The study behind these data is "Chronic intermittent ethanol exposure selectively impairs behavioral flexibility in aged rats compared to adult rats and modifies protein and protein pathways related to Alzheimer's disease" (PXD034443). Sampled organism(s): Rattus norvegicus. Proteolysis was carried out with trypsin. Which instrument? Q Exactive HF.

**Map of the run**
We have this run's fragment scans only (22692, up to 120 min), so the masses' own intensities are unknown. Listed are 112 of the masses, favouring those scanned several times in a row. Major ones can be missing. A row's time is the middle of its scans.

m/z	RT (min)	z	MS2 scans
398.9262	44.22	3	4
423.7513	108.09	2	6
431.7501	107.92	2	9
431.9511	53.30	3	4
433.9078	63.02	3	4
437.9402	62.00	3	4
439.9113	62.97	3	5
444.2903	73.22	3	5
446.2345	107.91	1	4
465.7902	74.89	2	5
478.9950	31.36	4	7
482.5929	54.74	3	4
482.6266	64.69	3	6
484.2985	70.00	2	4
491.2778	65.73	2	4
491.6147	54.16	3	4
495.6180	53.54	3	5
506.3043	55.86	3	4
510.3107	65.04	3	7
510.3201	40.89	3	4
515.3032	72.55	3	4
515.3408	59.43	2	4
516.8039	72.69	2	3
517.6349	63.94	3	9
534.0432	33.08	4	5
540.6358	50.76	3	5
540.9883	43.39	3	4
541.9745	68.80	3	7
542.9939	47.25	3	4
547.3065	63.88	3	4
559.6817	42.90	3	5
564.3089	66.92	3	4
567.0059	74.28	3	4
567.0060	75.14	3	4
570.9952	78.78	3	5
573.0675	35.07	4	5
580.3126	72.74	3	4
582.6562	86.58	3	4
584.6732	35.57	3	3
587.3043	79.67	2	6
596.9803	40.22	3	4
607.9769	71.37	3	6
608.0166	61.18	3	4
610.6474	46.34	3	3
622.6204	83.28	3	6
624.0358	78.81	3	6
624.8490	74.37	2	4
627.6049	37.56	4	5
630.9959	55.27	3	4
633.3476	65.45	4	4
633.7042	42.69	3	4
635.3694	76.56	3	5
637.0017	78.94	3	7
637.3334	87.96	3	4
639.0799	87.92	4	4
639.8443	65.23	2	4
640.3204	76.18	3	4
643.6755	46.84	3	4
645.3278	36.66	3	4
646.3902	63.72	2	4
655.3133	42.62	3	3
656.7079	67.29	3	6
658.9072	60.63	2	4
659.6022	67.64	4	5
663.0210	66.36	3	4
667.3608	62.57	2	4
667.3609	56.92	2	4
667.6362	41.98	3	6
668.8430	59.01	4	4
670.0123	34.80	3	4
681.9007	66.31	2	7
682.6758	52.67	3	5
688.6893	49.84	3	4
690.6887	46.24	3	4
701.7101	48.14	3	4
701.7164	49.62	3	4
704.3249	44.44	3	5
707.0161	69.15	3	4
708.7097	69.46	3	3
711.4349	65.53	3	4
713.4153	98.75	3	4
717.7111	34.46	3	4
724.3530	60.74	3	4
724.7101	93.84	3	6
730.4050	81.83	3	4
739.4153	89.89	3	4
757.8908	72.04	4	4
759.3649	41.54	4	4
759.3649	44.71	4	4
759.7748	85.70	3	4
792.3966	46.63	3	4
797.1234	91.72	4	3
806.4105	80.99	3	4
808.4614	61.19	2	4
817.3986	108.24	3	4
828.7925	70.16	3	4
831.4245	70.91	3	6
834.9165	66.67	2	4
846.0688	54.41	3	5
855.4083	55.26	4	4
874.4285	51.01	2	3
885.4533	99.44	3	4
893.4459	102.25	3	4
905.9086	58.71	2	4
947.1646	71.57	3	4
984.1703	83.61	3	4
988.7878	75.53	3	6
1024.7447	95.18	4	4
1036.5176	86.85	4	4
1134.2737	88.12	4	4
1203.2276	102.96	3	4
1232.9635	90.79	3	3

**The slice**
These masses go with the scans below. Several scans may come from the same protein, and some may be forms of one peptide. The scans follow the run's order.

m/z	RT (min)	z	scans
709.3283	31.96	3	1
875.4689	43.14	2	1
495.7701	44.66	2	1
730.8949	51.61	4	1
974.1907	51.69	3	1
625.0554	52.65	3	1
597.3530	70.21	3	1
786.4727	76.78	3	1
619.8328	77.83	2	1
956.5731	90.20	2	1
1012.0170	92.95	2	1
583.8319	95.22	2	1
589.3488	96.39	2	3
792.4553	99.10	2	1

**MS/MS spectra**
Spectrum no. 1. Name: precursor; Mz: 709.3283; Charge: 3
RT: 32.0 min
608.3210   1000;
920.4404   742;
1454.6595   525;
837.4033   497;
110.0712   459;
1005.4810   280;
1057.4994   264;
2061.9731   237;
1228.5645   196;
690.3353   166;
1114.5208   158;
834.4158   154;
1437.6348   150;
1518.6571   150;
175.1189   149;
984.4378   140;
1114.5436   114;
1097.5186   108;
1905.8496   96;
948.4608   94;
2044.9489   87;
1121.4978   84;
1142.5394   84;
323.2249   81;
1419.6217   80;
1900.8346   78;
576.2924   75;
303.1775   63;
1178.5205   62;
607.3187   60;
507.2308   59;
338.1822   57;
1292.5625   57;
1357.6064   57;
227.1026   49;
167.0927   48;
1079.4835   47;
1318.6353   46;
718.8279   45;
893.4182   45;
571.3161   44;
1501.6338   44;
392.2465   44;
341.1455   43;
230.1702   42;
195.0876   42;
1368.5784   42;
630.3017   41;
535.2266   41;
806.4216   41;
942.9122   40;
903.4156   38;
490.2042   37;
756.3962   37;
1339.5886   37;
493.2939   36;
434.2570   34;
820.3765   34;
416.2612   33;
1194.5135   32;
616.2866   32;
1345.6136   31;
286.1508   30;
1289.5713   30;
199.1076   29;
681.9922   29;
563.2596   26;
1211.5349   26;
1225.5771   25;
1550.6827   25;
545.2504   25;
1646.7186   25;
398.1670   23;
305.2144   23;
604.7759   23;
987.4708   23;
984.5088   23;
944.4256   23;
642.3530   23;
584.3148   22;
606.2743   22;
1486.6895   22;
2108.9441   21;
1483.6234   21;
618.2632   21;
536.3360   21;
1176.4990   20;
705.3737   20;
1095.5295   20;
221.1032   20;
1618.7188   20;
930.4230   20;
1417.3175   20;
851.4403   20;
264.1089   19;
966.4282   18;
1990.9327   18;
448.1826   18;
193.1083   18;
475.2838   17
Peptide call: (tmtpro)-STDPENGHM(ox)FNC(cam)IQR, near certain, 99%
Fragment ions:
110.0712 → H immonium
167.0927 → int(GH-CO)
175.1189 → y(1)
195.0876 → int(GH)
199.1076 → int(PE-CO)
227.1026 → int(PE)
286.1508 → y(2)-NH3
303.1775 → y(2)
305.2144 → cleaved tag
341.1455 → int(PEN)
392.2465 → b(1)
398.1670 → int(PENG)
416.2612 → y(3)
475.2838 → b(2)-H2O
493.2939 → b(2)
535.2266 → int(PENGH)
563.2596 → b(8)-NH3 2+
576.2924 → y(4)
608.3210 → b(3)
690.3353 → y(5)
705.3737 → b(4)
718.8279 → b(10) 2+
806.4216 → a(5)
820.3765 → y(6)-NH3
834.4158 → b(5)
837.4033 → y(6)
920.4404 → y(7)-CH4SO
948.4608 → b(6)
984.4378 → y(7)
987.4708 → b(7)-H2O
1005.4810 → b(7)
1057.4994 → y(8)-CH4SO
1114.5208 → y(9)-CH4SO
1114.5436 → a(8)
1121.4978 → y(8)
1142.5394 → b(8)
1178.5205 → y(9)
1225.5771 → b(9)-CH4SO
1228.5645 → y(10)-CH4SO
1289.5713 → b(9)
1292.5625 → y(10)
1357.6064 → y(11)-CH4SO
1419.6217 → b(10)-NH3
1454.6595 → y(12)-CH4SO
1486.6895 → b(11)-CH4SO
1501.6338 → y(12)-NH3
1518.6571 → y(12)
1550.6827 → b(11)
1646.7186 → b(12)-CH4SO

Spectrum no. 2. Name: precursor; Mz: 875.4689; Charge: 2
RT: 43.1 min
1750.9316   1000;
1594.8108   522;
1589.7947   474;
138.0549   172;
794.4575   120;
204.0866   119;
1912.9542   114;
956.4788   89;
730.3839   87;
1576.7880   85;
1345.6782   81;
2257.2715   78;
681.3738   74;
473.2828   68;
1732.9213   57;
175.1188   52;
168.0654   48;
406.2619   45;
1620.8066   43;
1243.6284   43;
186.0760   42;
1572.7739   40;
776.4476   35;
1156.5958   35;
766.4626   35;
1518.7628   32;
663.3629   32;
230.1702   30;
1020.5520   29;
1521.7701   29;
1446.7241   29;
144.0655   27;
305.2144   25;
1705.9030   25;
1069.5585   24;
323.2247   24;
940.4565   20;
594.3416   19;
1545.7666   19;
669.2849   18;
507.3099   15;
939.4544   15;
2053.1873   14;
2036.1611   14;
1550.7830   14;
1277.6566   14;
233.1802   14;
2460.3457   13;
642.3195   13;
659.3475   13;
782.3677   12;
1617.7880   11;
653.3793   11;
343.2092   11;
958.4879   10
Peptide call: (tmtpro)-TTSSIPEAGEGQIR, near certain, 99%
Fragment ions:
175.1188 → y(1)
305.2144 → cleaved tag
406.2619 → b(1)
473.2828 → y(4)
507.3099 → b(2)
594.3416 → b(3)
642.3195 → y(6)-NH3
653.3793 → a(4)
659.3475 → y(6)
663.3629 → b(4)-H2O
681.3738 → b(4)
730.3839 → y(7)
766.4626 → a(5)
776.4476 → b(5)-H2O
794.4575 → b(5)
939.4544 → y(9)-NH3
956.4788 → y(9)
1020.5520 → b(7)
1069.5585 → y(10)
1156.5958 → y(11)
1243.6284 → y(12)
1277.6566 → b(10)

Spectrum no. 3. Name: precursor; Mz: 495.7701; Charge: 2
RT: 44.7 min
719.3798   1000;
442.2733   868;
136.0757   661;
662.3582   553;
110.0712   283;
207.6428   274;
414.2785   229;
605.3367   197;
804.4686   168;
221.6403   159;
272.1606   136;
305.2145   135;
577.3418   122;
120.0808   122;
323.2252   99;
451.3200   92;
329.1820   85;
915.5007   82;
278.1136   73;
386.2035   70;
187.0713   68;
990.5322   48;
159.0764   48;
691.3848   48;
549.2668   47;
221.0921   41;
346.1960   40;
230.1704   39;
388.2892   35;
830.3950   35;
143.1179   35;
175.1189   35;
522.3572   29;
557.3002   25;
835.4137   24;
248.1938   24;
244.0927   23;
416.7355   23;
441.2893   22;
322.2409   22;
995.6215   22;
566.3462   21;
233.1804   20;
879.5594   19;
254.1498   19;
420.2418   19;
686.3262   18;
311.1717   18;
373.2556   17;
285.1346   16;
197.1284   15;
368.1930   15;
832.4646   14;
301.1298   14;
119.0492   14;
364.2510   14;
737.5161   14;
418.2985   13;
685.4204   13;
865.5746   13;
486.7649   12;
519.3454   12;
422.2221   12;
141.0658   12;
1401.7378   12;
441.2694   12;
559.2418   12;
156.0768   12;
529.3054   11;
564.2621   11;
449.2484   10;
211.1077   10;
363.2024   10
Peptide call: no peptide assigned

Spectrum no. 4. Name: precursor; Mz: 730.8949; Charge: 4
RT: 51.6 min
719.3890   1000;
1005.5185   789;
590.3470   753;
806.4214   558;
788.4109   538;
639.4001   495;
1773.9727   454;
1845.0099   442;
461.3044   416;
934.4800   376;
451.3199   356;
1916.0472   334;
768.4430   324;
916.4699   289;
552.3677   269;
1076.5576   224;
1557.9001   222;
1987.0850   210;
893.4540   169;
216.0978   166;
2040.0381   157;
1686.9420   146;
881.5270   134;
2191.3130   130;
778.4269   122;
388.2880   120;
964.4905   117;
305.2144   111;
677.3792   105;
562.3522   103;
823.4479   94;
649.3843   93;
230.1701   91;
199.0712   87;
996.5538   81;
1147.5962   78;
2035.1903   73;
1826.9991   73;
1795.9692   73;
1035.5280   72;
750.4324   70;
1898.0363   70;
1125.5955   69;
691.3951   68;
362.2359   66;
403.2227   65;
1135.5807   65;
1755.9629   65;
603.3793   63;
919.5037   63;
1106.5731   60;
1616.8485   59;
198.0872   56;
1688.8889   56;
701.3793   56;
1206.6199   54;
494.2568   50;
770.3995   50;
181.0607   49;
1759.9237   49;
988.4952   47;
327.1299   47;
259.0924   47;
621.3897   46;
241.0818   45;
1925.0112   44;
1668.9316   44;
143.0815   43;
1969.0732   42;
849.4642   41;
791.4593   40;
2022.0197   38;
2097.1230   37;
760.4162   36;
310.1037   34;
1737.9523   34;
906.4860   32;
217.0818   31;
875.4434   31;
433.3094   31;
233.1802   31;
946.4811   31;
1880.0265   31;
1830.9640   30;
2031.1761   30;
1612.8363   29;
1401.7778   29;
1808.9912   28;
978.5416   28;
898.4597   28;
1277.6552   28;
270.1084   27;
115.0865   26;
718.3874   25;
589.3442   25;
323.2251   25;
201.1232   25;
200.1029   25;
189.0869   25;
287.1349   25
Peptide call: (tmtpro)-GVEESQAAASEK(tmtpro)EDLESTK(tmtpro), near certain, 99%
Fragment ions:
115.0865 → int(AA-CO)
143.0815 → int(AA)
189.0869 → int(ST)
198.0872 → int(SQ-H2O)
199.0712 → int(ES-H2O)
200.1029 → int(QA)
216.0978 → int(SQ)
217.0818 → int(ES)
241.0818 → int(EE-H2O)
259.0924 → int(EE)
287.1349 → int(SQA)
305.2144 → cleaved tag
362.2359 → b(1)
433.3094 → a(2)
451.3199 → y(1)
461.3044 → b(2)
552.3677 → y(2)
562.3522 → a(3)
590.3470 → b(3)
621.3897 → y(3)-H2O
639.4001 → y(3)
649.3843 → int(SEK(tmtpro))
677.3792 → int(K(tmtpro)ED)
691.3951 → a(4)
701.3793 → b(4)-H2O
719.3890 → b(4)
750.4324 → y(4)-H2O
768.4430 → y(4)
778.4269 → a(5)
788.4109 → b(5)-H2O
806.4214 → b(5)
881.5270 → y(5)
906.4860 → a(6)
916.4699 → b(6)-H2O
934.4800 → b(6)
978.5416 → y(6)-H2O
988.4952 → b(7)-NH3
996.5538 → y(6)
1005.5185 → b(7)
1076.5576 → b(8)
1125.5955 → y(7)
1147.5962 → b(9)
1557.9001 → y(8)
1668.9316 → y(9)-H2O
1686.9420 → y(9)
1755.9629 → y(10)-H2O
1773.9727 → y(10)
1795.9692 → b(12)
1826.9991 → y(11)-H2O
1845.0099 → y(11)
1898.0363 → y(12)-H2O
1916.0472 → y(12)
1925.0112 → b(13)
1969.0732 → y(13)-H2O
1987.0850 → y(13)
2022.0197 → b(14)-H2O
2040.0381 → b(14)
2097.1230 → y(14)-H2O

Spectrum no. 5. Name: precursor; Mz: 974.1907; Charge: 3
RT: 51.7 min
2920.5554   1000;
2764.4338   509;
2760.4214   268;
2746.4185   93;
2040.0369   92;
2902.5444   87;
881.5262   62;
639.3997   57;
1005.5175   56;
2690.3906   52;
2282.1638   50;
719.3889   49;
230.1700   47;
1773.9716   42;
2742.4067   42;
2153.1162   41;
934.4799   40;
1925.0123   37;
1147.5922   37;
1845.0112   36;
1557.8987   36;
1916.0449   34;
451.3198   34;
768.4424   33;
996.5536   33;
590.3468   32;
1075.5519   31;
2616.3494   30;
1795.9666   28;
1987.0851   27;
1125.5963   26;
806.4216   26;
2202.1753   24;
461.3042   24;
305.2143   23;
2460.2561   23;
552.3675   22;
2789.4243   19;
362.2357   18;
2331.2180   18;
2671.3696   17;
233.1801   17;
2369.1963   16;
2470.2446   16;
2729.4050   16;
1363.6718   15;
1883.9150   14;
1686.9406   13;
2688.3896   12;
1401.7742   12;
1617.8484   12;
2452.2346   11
The same neutral mass as scan 4, at another charge and at about the same time. Recurring here: scan 4's y(6), y(7), y(8), y(9), y(10), y(11), y(12) and y(13).
Peptide call: (tmtpro)-GVEESQAAASEK(tmtpro)EDLESTK(tmtpro), near certain, 99%
Fragment ions:
305.2143 → cleaved tag
362.2357 → b(1)
451.3198 → y(1)
461.3042 → b(2)
552.3675 → y(2)
590.3468 → b(3)
639.3997 → y(3)
719.3889 → b(4)
768.4424 → y(4)
806.4216 → b(5)
881.5262 → y(5)
934.4799 → b(6)
996.5536 → y(6)
1005.5175 → b(7)
1125.5963 → y(7)
1147.5922 → b(9)
1363.6718 → b(11)
1557.8987 → y(8)
1686.9406 → y(9)
1773.9716 → y(10)
1795.9666 → b(12)
1845.0112 → y(11)
1916.0449 → y(12)
1925.0123 → b(13)
1987.0851 → y(13)
2040.0369 → b(14)
2153.1162 → b(15)
2202.1753 → y(15)
2282.1638 → b(16)
2331.2180 → y(16)
2369.1963 → b(17)
2452.2346 → b(18)-H2O
2460.2561 → y(17)
2470.2446 → b(18)
2920.5554 → p

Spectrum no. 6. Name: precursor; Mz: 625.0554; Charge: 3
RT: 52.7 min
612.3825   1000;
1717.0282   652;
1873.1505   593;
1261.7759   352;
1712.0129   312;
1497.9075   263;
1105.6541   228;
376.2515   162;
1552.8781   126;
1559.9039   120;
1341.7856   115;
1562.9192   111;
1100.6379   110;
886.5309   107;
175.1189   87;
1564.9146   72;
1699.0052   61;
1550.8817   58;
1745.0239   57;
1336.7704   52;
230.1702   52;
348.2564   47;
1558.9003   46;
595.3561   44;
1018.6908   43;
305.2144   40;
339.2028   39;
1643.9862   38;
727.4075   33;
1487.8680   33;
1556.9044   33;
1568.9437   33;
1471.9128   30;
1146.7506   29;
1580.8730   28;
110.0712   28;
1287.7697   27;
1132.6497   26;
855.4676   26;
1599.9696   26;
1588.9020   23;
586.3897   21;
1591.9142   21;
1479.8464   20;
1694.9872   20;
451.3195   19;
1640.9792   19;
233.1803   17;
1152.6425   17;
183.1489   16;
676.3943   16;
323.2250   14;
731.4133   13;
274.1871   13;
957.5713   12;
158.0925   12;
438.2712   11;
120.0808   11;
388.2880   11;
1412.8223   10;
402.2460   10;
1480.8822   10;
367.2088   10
Peptide call: (tmtpro)-APLK(tmtpro)QDPLQVR, near certain, 99%
Fragment ions:
158.0925 → y(1)-NH3
175.1189 → y(1)
274.1871 → y(2)
305.2144 → cleaved tag
339.2028 → int(PLQ)
348.2564 → a(1)
376.2515 → b(1)
402.2460 → y(3)
438.2712 → int(PLQV)
586.3897 → b(3)
595.3561 → y(5)-NH3
612.3825 → y(5)
676.3943 → int(K(tmtpro)QD)
727.4075 → y(6)
855.4676 → y(7)
886.5309 → int(PLK(tmtpro)QD)
1018.6908 → b(4)
1146.7506 → b(5)
1261.7759 → b(6)
1287.7697 → y(8)
1471.9128 → b(8)
1480.8822 → y(10)-NH3
1497.9075 → y(10)
1599.9696 → b(9)
1873.1505 → p

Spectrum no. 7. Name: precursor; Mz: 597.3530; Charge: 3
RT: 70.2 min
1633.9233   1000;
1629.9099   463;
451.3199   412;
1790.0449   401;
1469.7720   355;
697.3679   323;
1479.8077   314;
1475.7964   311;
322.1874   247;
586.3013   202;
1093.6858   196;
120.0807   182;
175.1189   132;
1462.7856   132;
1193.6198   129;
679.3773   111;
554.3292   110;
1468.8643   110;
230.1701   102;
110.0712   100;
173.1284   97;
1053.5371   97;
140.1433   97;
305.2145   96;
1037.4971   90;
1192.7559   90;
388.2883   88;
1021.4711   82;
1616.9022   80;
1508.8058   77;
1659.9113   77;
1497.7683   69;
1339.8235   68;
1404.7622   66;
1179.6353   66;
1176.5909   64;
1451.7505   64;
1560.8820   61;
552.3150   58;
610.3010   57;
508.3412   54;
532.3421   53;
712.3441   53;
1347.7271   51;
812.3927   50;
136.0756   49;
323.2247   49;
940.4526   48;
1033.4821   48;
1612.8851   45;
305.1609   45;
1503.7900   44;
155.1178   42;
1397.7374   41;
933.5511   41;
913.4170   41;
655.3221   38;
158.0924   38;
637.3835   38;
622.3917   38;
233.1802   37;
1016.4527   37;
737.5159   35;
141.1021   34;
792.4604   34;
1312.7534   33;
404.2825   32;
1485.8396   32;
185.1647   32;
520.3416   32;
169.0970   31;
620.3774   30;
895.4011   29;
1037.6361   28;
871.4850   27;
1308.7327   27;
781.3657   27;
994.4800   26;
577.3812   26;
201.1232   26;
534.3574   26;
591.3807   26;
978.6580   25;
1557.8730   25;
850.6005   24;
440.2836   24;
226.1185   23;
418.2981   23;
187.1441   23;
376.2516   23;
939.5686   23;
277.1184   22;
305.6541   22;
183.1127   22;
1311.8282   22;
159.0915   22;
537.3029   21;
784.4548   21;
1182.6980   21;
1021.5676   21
Peptide call: (tmtpro)-K(tmtpro)LQDVFEFR, near certain, 99%
Fragment ions:
120.0807 → F immonium
158.0924 → y(1)-NH3
175.1189 → y(1)
226.1185 → y(3) 2+
305.1609 → y(2)-NH3
305.2145 → cleaved tag
322.1874 → y(2)
697.3679 → y(5)
737.5159 → b(1)
812.3927 → y(6)
850.6005 → b(2)
940.4526 → y(7)
978.6580 → b(3)
1053.5371 → y(8)
1093.6858 → b(4)
1192.7559 → b(5)
1311.8282 → a(6)
1339.8235 → b(6)
1468.8643 → b(7)
1790.0449 → p

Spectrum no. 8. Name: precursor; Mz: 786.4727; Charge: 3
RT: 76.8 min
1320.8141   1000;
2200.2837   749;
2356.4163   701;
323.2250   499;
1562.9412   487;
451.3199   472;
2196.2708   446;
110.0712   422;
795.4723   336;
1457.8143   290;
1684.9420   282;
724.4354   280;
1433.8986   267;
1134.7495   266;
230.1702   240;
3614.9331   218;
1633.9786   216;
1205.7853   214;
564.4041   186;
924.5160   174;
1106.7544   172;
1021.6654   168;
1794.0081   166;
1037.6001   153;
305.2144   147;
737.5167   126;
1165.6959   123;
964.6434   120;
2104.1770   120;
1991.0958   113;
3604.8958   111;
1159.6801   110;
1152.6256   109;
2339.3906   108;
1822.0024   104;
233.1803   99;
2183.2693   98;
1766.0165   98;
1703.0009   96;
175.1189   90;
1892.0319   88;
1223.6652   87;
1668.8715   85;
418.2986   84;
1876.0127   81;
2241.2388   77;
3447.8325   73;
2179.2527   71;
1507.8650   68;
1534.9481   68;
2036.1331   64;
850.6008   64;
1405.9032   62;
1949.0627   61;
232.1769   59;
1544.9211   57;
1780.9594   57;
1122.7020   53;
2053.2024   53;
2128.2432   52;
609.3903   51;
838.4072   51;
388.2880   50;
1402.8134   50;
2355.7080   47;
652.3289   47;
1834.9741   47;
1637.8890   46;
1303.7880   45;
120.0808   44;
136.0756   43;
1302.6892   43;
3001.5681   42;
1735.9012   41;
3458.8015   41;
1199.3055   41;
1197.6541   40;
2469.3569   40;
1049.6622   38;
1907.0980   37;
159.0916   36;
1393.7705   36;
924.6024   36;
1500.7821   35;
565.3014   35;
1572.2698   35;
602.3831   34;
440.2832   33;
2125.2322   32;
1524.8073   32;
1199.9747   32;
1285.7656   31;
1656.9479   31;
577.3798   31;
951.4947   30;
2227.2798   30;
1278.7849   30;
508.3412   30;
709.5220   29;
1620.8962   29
Peptide call: (tmtpro)-K(tmtpro)LNGLADLEAC(cam)IK(tmtpro), near certain, 99%
Fragment ions:
305.2144 → cleaved tag
451.3199 → y(1)
564.4041 → y(2)
709.5220 → a(1)
724.4354 → y(3)
737.5167 → b(1)
795.4723 → y(4)
850.6008 → b(2)
924.5160 → y(5)
964.6434 → b(3)
1021.6654 → b(4)
1037.6001 → y(6)
1106.7544 → a(5)
1134.7495 → b(5)
1152.6256 → y(7)
1205.7853 → b(6)
1223.6652 → y(8)
1303.7880 → b(7)-NH3
1320.8141 → b(7)
1393.7705 → y(10)
1405.9032 → a(8)
1433.8986 → b(8)
1534.9481 → a(9)
1544.9211 → b(9)-H2O
1562.9412 → b(9)
1620.8962 → y(12)
1633.9786 → b(10)
1766.0165 → a(11)
1794.0081 → b(11)
1907.0980 → b(12)

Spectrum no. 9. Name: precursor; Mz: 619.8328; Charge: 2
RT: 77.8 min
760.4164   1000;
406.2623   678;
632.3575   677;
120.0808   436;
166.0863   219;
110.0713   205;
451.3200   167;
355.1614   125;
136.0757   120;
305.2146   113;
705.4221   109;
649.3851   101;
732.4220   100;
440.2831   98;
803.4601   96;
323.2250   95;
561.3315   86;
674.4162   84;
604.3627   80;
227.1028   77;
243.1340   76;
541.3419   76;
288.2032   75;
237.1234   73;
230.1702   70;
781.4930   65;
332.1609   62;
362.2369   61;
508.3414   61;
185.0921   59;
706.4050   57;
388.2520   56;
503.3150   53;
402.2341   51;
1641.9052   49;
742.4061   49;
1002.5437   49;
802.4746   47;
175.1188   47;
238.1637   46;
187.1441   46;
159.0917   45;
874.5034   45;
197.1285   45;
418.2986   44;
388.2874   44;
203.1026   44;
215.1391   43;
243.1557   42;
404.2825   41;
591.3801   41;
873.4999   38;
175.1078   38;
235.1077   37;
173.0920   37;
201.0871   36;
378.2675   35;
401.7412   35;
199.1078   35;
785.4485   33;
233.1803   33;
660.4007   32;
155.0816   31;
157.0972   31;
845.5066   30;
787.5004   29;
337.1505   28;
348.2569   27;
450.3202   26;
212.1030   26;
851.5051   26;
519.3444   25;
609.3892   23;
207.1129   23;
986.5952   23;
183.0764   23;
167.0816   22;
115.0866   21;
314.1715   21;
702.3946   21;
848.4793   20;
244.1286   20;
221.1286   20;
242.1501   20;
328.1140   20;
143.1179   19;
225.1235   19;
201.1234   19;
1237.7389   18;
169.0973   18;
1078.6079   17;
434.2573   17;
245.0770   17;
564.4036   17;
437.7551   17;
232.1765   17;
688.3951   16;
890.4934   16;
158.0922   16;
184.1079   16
Peptide call: (tmtpro)-TPEQLEAF, near certain, 99%
Fragment ions:
120.0808 → F immonium
166.0863 → y(1)
173.0920 → int(EA-CO)
183.0764 → int(EA-H2O)
199.1078 → int(PE-CO)
201.0871 → int(EA)
215.1391 → int(LE-CO)
225.1235 → int(LE-H2O)
227.1028 → int(PE)
237.1234 → y(2)
242.1501 → int(QL)
243.1340 → int(LE)
305.2146 → cleaved tag
314.1715 → int(LEA)
337.1505 → int(PEQ-H2O)
355.1614 → int(PEQ)
378.2675 → a(1)
406.2623 → b(1)
503.3150 → b(2)
604.3627 → a(3)
632.3575 → b(3)
732.4220 → a(4)
742.4061 → b(4)-H2O
760.4164 → b(4)
845.5066 → a(5)
873.4999 → b(5)
1002.5437 → b(6)

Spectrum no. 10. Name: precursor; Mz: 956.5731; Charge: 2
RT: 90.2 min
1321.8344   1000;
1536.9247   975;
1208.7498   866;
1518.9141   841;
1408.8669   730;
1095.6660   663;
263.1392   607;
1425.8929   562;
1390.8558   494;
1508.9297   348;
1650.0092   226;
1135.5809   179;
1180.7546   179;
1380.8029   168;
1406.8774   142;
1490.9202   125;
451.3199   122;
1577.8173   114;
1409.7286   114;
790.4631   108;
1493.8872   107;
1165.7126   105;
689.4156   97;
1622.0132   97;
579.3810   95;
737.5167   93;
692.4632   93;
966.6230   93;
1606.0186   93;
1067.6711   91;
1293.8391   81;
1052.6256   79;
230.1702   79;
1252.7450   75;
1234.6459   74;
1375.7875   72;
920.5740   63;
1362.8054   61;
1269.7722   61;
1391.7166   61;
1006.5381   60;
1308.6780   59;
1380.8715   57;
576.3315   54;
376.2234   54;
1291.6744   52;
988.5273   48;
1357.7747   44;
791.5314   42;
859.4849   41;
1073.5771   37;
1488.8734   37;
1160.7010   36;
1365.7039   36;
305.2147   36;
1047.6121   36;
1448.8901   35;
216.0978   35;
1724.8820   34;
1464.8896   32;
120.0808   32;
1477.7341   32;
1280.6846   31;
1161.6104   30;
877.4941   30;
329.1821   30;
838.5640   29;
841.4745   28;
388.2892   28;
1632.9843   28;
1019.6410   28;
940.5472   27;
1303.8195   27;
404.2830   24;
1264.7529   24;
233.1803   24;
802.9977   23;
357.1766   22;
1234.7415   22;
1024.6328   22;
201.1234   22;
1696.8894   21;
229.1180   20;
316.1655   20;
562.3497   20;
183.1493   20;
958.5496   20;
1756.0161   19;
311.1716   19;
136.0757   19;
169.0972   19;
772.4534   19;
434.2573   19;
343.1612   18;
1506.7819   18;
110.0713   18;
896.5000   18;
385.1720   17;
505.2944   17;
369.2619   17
Peptide call: (tmtpro)-K(tmtpro)TQEILSQLPF, near certain, 99%
Fragment ions:
120.0808 → F immonium
201.1234 → int(LS)
216.0978 → int(SQ)
263.1392 → y(2)
305.2147 → cleaved tag
311.1716 → int(LSQ-H2O)
329.1821 → int(LSQ)
376.2234 → y(3)
737.5167 → b(1)
838.5640 → b(2)
966.6230 → b(3)
1067.6711 → a(4)
1095.6660 → b(4)
1180.7546 → a(5)
1208.7498 → b(5)
1293.8391 → a(6)
1303.8195 → b(6)-H2O
1321.8344 → b(6)
1380.8715 → a(7)
1390.8558 → b(7)-H2O
1408.8669 → b(7)
1508.9297 → a(8)
1518.9141 → b(8)-H2O
1536.9247 → b(8)
1622.0132 → a(9)
1632.9843 → b(9)-NH3
1650.0092 → b(9)

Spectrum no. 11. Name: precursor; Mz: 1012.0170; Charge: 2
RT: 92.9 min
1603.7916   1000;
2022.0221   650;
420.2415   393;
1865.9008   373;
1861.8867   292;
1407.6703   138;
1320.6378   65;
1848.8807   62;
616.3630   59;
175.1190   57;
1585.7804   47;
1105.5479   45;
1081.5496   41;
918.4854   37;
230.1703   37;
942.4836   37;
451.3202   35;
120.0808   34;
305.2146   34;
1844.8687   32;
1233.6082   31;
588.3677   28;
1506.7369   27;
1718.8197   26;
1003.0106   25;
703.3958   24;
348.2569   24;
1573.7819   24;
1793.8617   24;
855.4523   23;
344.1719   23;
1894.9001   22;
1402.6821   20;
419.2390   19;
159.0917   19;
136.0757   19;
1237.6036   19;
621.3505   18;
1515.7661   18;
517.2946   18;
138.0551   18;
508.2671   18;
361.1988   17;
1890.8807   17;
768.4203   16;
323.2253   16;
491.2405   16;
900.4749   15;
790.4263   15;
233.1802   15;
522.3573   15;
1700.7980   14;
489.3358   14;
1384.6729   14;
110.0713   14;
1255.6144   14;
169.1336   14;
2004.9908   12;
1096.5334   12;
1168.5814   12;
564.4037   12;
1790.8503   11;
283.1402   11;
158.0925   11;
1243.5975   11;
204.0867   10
Peptide call: (tmtpro)-DPVSSQYSSFLFWR, near certain, 99%
Fragment ions:
120.0808 → F immonium
136.0757 → Y immonium
158.0925 → y(1)-NH3
159.0917 → W immonium
175.1190 → y(1)
305.2146 → cleaved tag
344.1719 → y(2)-NH3
361.1988 → y(2)
420.2415 → b(1)
491.2405 → y(3)-NH3
508.2671 → y(3)
517.2946 → b(2)
588.3677 → a(3)
616.3630 → b(3)
621.3505 → y(4)
703.3958 → b(4)
768.4203 → y(5)
790.4263 → b(5)
855.4523 → y(6)
900.4749 → b(6)-H2O
918.4854 → b(6)
942.4836 → y(7)
1003.0106 → p-H2O 2+
1081.5496 → b(7)
1105.5479 → y(8)
1168.5814 → b(8)
1233.6082 → y(9)
1237.6036 → b(9)-H2O
1255.6144 → b(9)
1320.6378 → y(10)
1384.6729 → b(10)-H2O
1402.6821 → b(10)
1407.6703 → y(11)
1506.7369 → y(12)
1515.7661 → b(11)
1585.7804 → y(13)-H2O
1603.7916 → y(13)

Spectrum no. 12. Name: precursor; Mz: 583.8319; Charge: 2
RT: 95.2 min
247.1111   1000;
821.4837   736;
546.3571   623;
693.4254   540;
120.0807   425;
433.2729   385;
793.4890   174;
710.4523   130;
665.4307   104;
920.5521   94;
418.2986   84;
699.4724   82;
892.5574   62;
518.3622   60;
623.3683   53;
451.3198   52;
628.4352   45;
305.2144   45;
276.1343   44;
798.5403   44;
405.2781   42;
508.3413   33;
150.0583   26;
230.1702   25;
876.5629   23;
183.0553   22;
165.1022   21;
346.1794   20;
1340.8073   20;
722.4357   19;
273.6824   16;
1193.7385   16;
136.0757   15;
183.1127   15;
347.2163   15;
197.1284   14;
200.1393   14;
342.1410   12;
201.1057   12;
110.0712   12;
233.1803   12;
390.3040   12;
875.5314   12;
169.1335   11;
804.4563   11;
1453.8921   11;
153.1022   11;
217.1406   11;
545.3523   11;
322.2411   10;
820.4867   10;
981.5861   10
Peptide call: (tmtpro)-QLFQVPM, near certain, 98%
Fragment ions:
120.0807 → F immonium
150.0583 → y(1)
169.1335 → int(VP-CO)
197.1284 → int(VP)
247.1111 → y(2)
276.1343 → int(FQ)
305.2144 → cleaved tag
346.1794 → y(3)
405.2781 → a(1)
433.2729 → b(1)
518.3622 → a(2)
546.3571 → b(2)
665.4307 → a(3)
693.4254 → b(3)
793.4890 → a(4)
804.4563 → b(4)-NH3
821.4837 → b(4)
892.5574 → a(5)
920.5521 → b(5)

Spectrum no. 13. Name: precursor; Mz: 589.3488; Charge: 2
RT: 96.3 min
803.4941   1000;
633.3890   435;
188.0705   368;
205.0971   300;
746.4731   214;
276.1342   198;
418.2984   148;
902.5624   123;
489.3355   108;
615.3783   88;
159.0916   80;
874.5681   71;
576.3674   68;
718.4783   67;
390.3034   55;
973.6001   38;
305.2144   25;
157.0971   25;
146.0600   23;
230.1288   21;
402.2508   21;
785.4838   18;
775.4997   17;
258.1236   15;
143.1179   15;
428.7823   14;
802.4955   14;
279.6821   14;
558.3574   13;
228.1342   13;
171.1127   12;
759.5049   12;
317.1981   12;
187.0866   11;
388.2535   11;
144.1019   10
Peptide call: (tmtpro)-IASGLGVAW, near certain, 99%
Fragment ions:
143.1179 → int(GL-CO)
157.0971 → int(GV)
159.0916 → W immonium
171.1127 → int(GL)
187.0866 → y(1)-H2O
205.0971 → y(1)
228.1342 → int(GLG)
258.1236 → y(2)-H2O
276.1342 → y(2)
305.2144 → cleaved tag
390.3034 → a(1)
418.2984 → b(1)
489.3355 → b(2)
558.3574 → b(3)-H2O
576.3674 → b(3)
615.3783 → b(4)-H2O
633.3890 → b(4)
718.4783 → a(5)
746.4731 → b(5)
775.4997 → a(6)
785.4838 → b(6)-H2O
803.4941 → b(6)
874.5681 → a(7)
902.5624 → b(7)
973.6001 → b(8)

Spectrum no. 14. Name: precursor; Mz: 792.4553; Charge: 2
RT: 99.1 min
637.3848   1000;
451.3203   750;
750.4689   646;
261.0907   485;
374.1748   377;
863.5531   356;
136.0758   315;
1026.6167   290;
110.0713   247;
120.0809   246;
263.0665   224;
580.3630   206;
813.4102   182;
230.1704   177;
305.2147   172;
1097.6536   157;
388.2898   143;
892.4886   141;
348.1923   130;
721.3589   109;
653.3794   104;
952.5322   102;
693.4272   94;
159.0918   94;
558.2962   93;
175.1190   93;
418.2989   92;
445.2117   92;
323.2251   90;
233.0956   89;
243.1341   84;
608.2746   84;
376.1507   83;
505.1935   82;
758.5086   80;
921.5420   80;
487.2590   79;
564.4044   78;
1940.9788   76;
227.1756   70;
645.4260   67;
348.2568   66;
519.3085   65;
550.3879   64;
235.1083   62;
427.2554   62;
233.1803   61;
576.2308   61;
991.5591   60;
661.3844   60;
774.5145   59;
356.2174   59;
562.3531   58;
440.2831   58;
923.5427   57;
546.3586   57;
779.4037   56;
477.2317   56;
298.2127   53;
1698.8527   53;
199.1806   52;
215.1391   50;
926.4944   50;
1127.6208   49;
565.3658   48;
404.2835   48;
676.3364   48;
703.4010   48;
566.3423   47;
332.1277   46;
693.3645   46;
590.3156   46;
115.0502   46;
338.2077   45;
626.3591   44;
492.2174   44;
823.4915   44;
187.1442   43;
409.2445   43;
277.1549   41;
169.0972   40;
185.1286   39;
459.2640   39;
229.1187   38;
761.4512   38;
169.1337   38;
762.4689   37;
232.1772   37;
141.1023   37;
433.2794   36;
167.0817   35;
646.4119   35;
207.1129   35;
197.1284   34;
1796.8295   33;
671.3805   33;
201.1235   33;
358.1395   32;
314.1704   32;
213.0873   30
Peptide call: MELLAYLLGEK(tmtpro), near certain, 99%
Fragment ions:
136.0758 → Y immonium
185.1286 → int(LA)
199.1806 → int(LL-CO)
207.1129 → int(AY-CO)
215.1391 → int(EL-CO)
227.1756 → int(LL)
233.0956 → a(2)
235.1083 → int(AY)
243.1341 → int(EL)
261.0907 → b(2)
277.1549 → int(YL)
298.2127 → int(LLA)
305.2147 → cleaved tag
338.2077 → int(ELL-H2O)
348.1923 → int(LAY)
356.2174 → int(ELL)
374.1748 → b(3)
427.2554 → int(ELLA)
451.3203 → y(1)
459.2640 → a(4)
487.2590 → b(4)
558.2962 → b(5)
562.3531 → y(2)-H2O
580.3630 → y(2)
637.3848 → y(3)
693.3645 → a(6)
721.3589 → b(6)
750.4689 → y(4)
863.5531 → y(5)
1026.6167 → y(6)
1097.6536 → y(7)

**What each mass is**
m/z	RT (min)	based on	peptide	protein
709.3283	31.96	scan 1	(tmtpro)-STDPENGHM(ox)FNC(cam)IQR	Mgst3
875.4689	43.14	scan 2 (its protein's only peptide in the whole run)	(tmtpro)-TTSSIPEAGEGQIR	Isca2 (rests on one peptide)
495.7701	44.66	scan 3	unknown	-
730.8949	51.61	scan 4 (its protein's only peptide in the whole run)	(tmtpro)-GVEESQAAASEK(tmtpro)EDLESTK(tmtpro)	Tmed8 (rests on one peptide)
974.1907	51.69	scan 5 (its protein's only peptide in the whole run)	(tmtpro)-GVEESQAAASEK(tmtpro)EDLESTK(tmtpro)	Tmed8 (rests on one peptide)
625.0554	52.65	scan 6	(tmtpro)-APLK(tmtpro)QDPLQVR	Slc30a9
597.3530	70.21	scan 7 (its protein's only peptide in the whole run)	(tmtpro)-K(tmtpro)LQDVFEFR	Brd2 (rests on one peptide)
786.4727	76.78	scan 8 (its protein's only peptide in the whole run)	(tmtpro)-K(tmtpro)LNGLADLEAC(cam)IK(tmtpro)	Prepl (rests on one peptide)
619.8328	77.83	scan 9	(tmtpro)-TPEQLEAF	Slc30a9
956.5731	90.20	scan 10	(tmtpro)-K(tmtpro)TQEILSQLPF	Glrx
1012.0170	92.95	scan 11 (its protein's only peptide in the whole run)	(tmtpro)-DPVSSQYSSFLFWR	Mllt11 (rests on one peptide)
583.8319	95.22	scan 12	(tmtpro)-QLFQVPM	Gstk1
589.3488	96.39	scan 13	(tmtpro)-IASGLGVAW	Mgst3
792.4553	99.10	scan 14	MELLAYLLGEK(tmtpro)	Gstk1

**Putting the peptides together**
- Scans 1 and 13: 2 peptides of Microsomal glutathione S-transferase 3 (Mgst3, D4ADS4). These scans cover residues 114-128 and 154-162 of its 221 residues.
- Scans 6 and 9: 2 peptides of Proton-coupled zinc antiporter SLC30A9, mitochondrial (Slc30a9, A0A8I5ZUD8). These scans cover residues 100-110 and 522-529 of its 567 residues.
- Scans 12 and 14: 2 peptides of Glutathione S-transferase kappa 1 (Gstk1, P24473). These scans cover residues 75-81 and 203-213 of its 226 residues.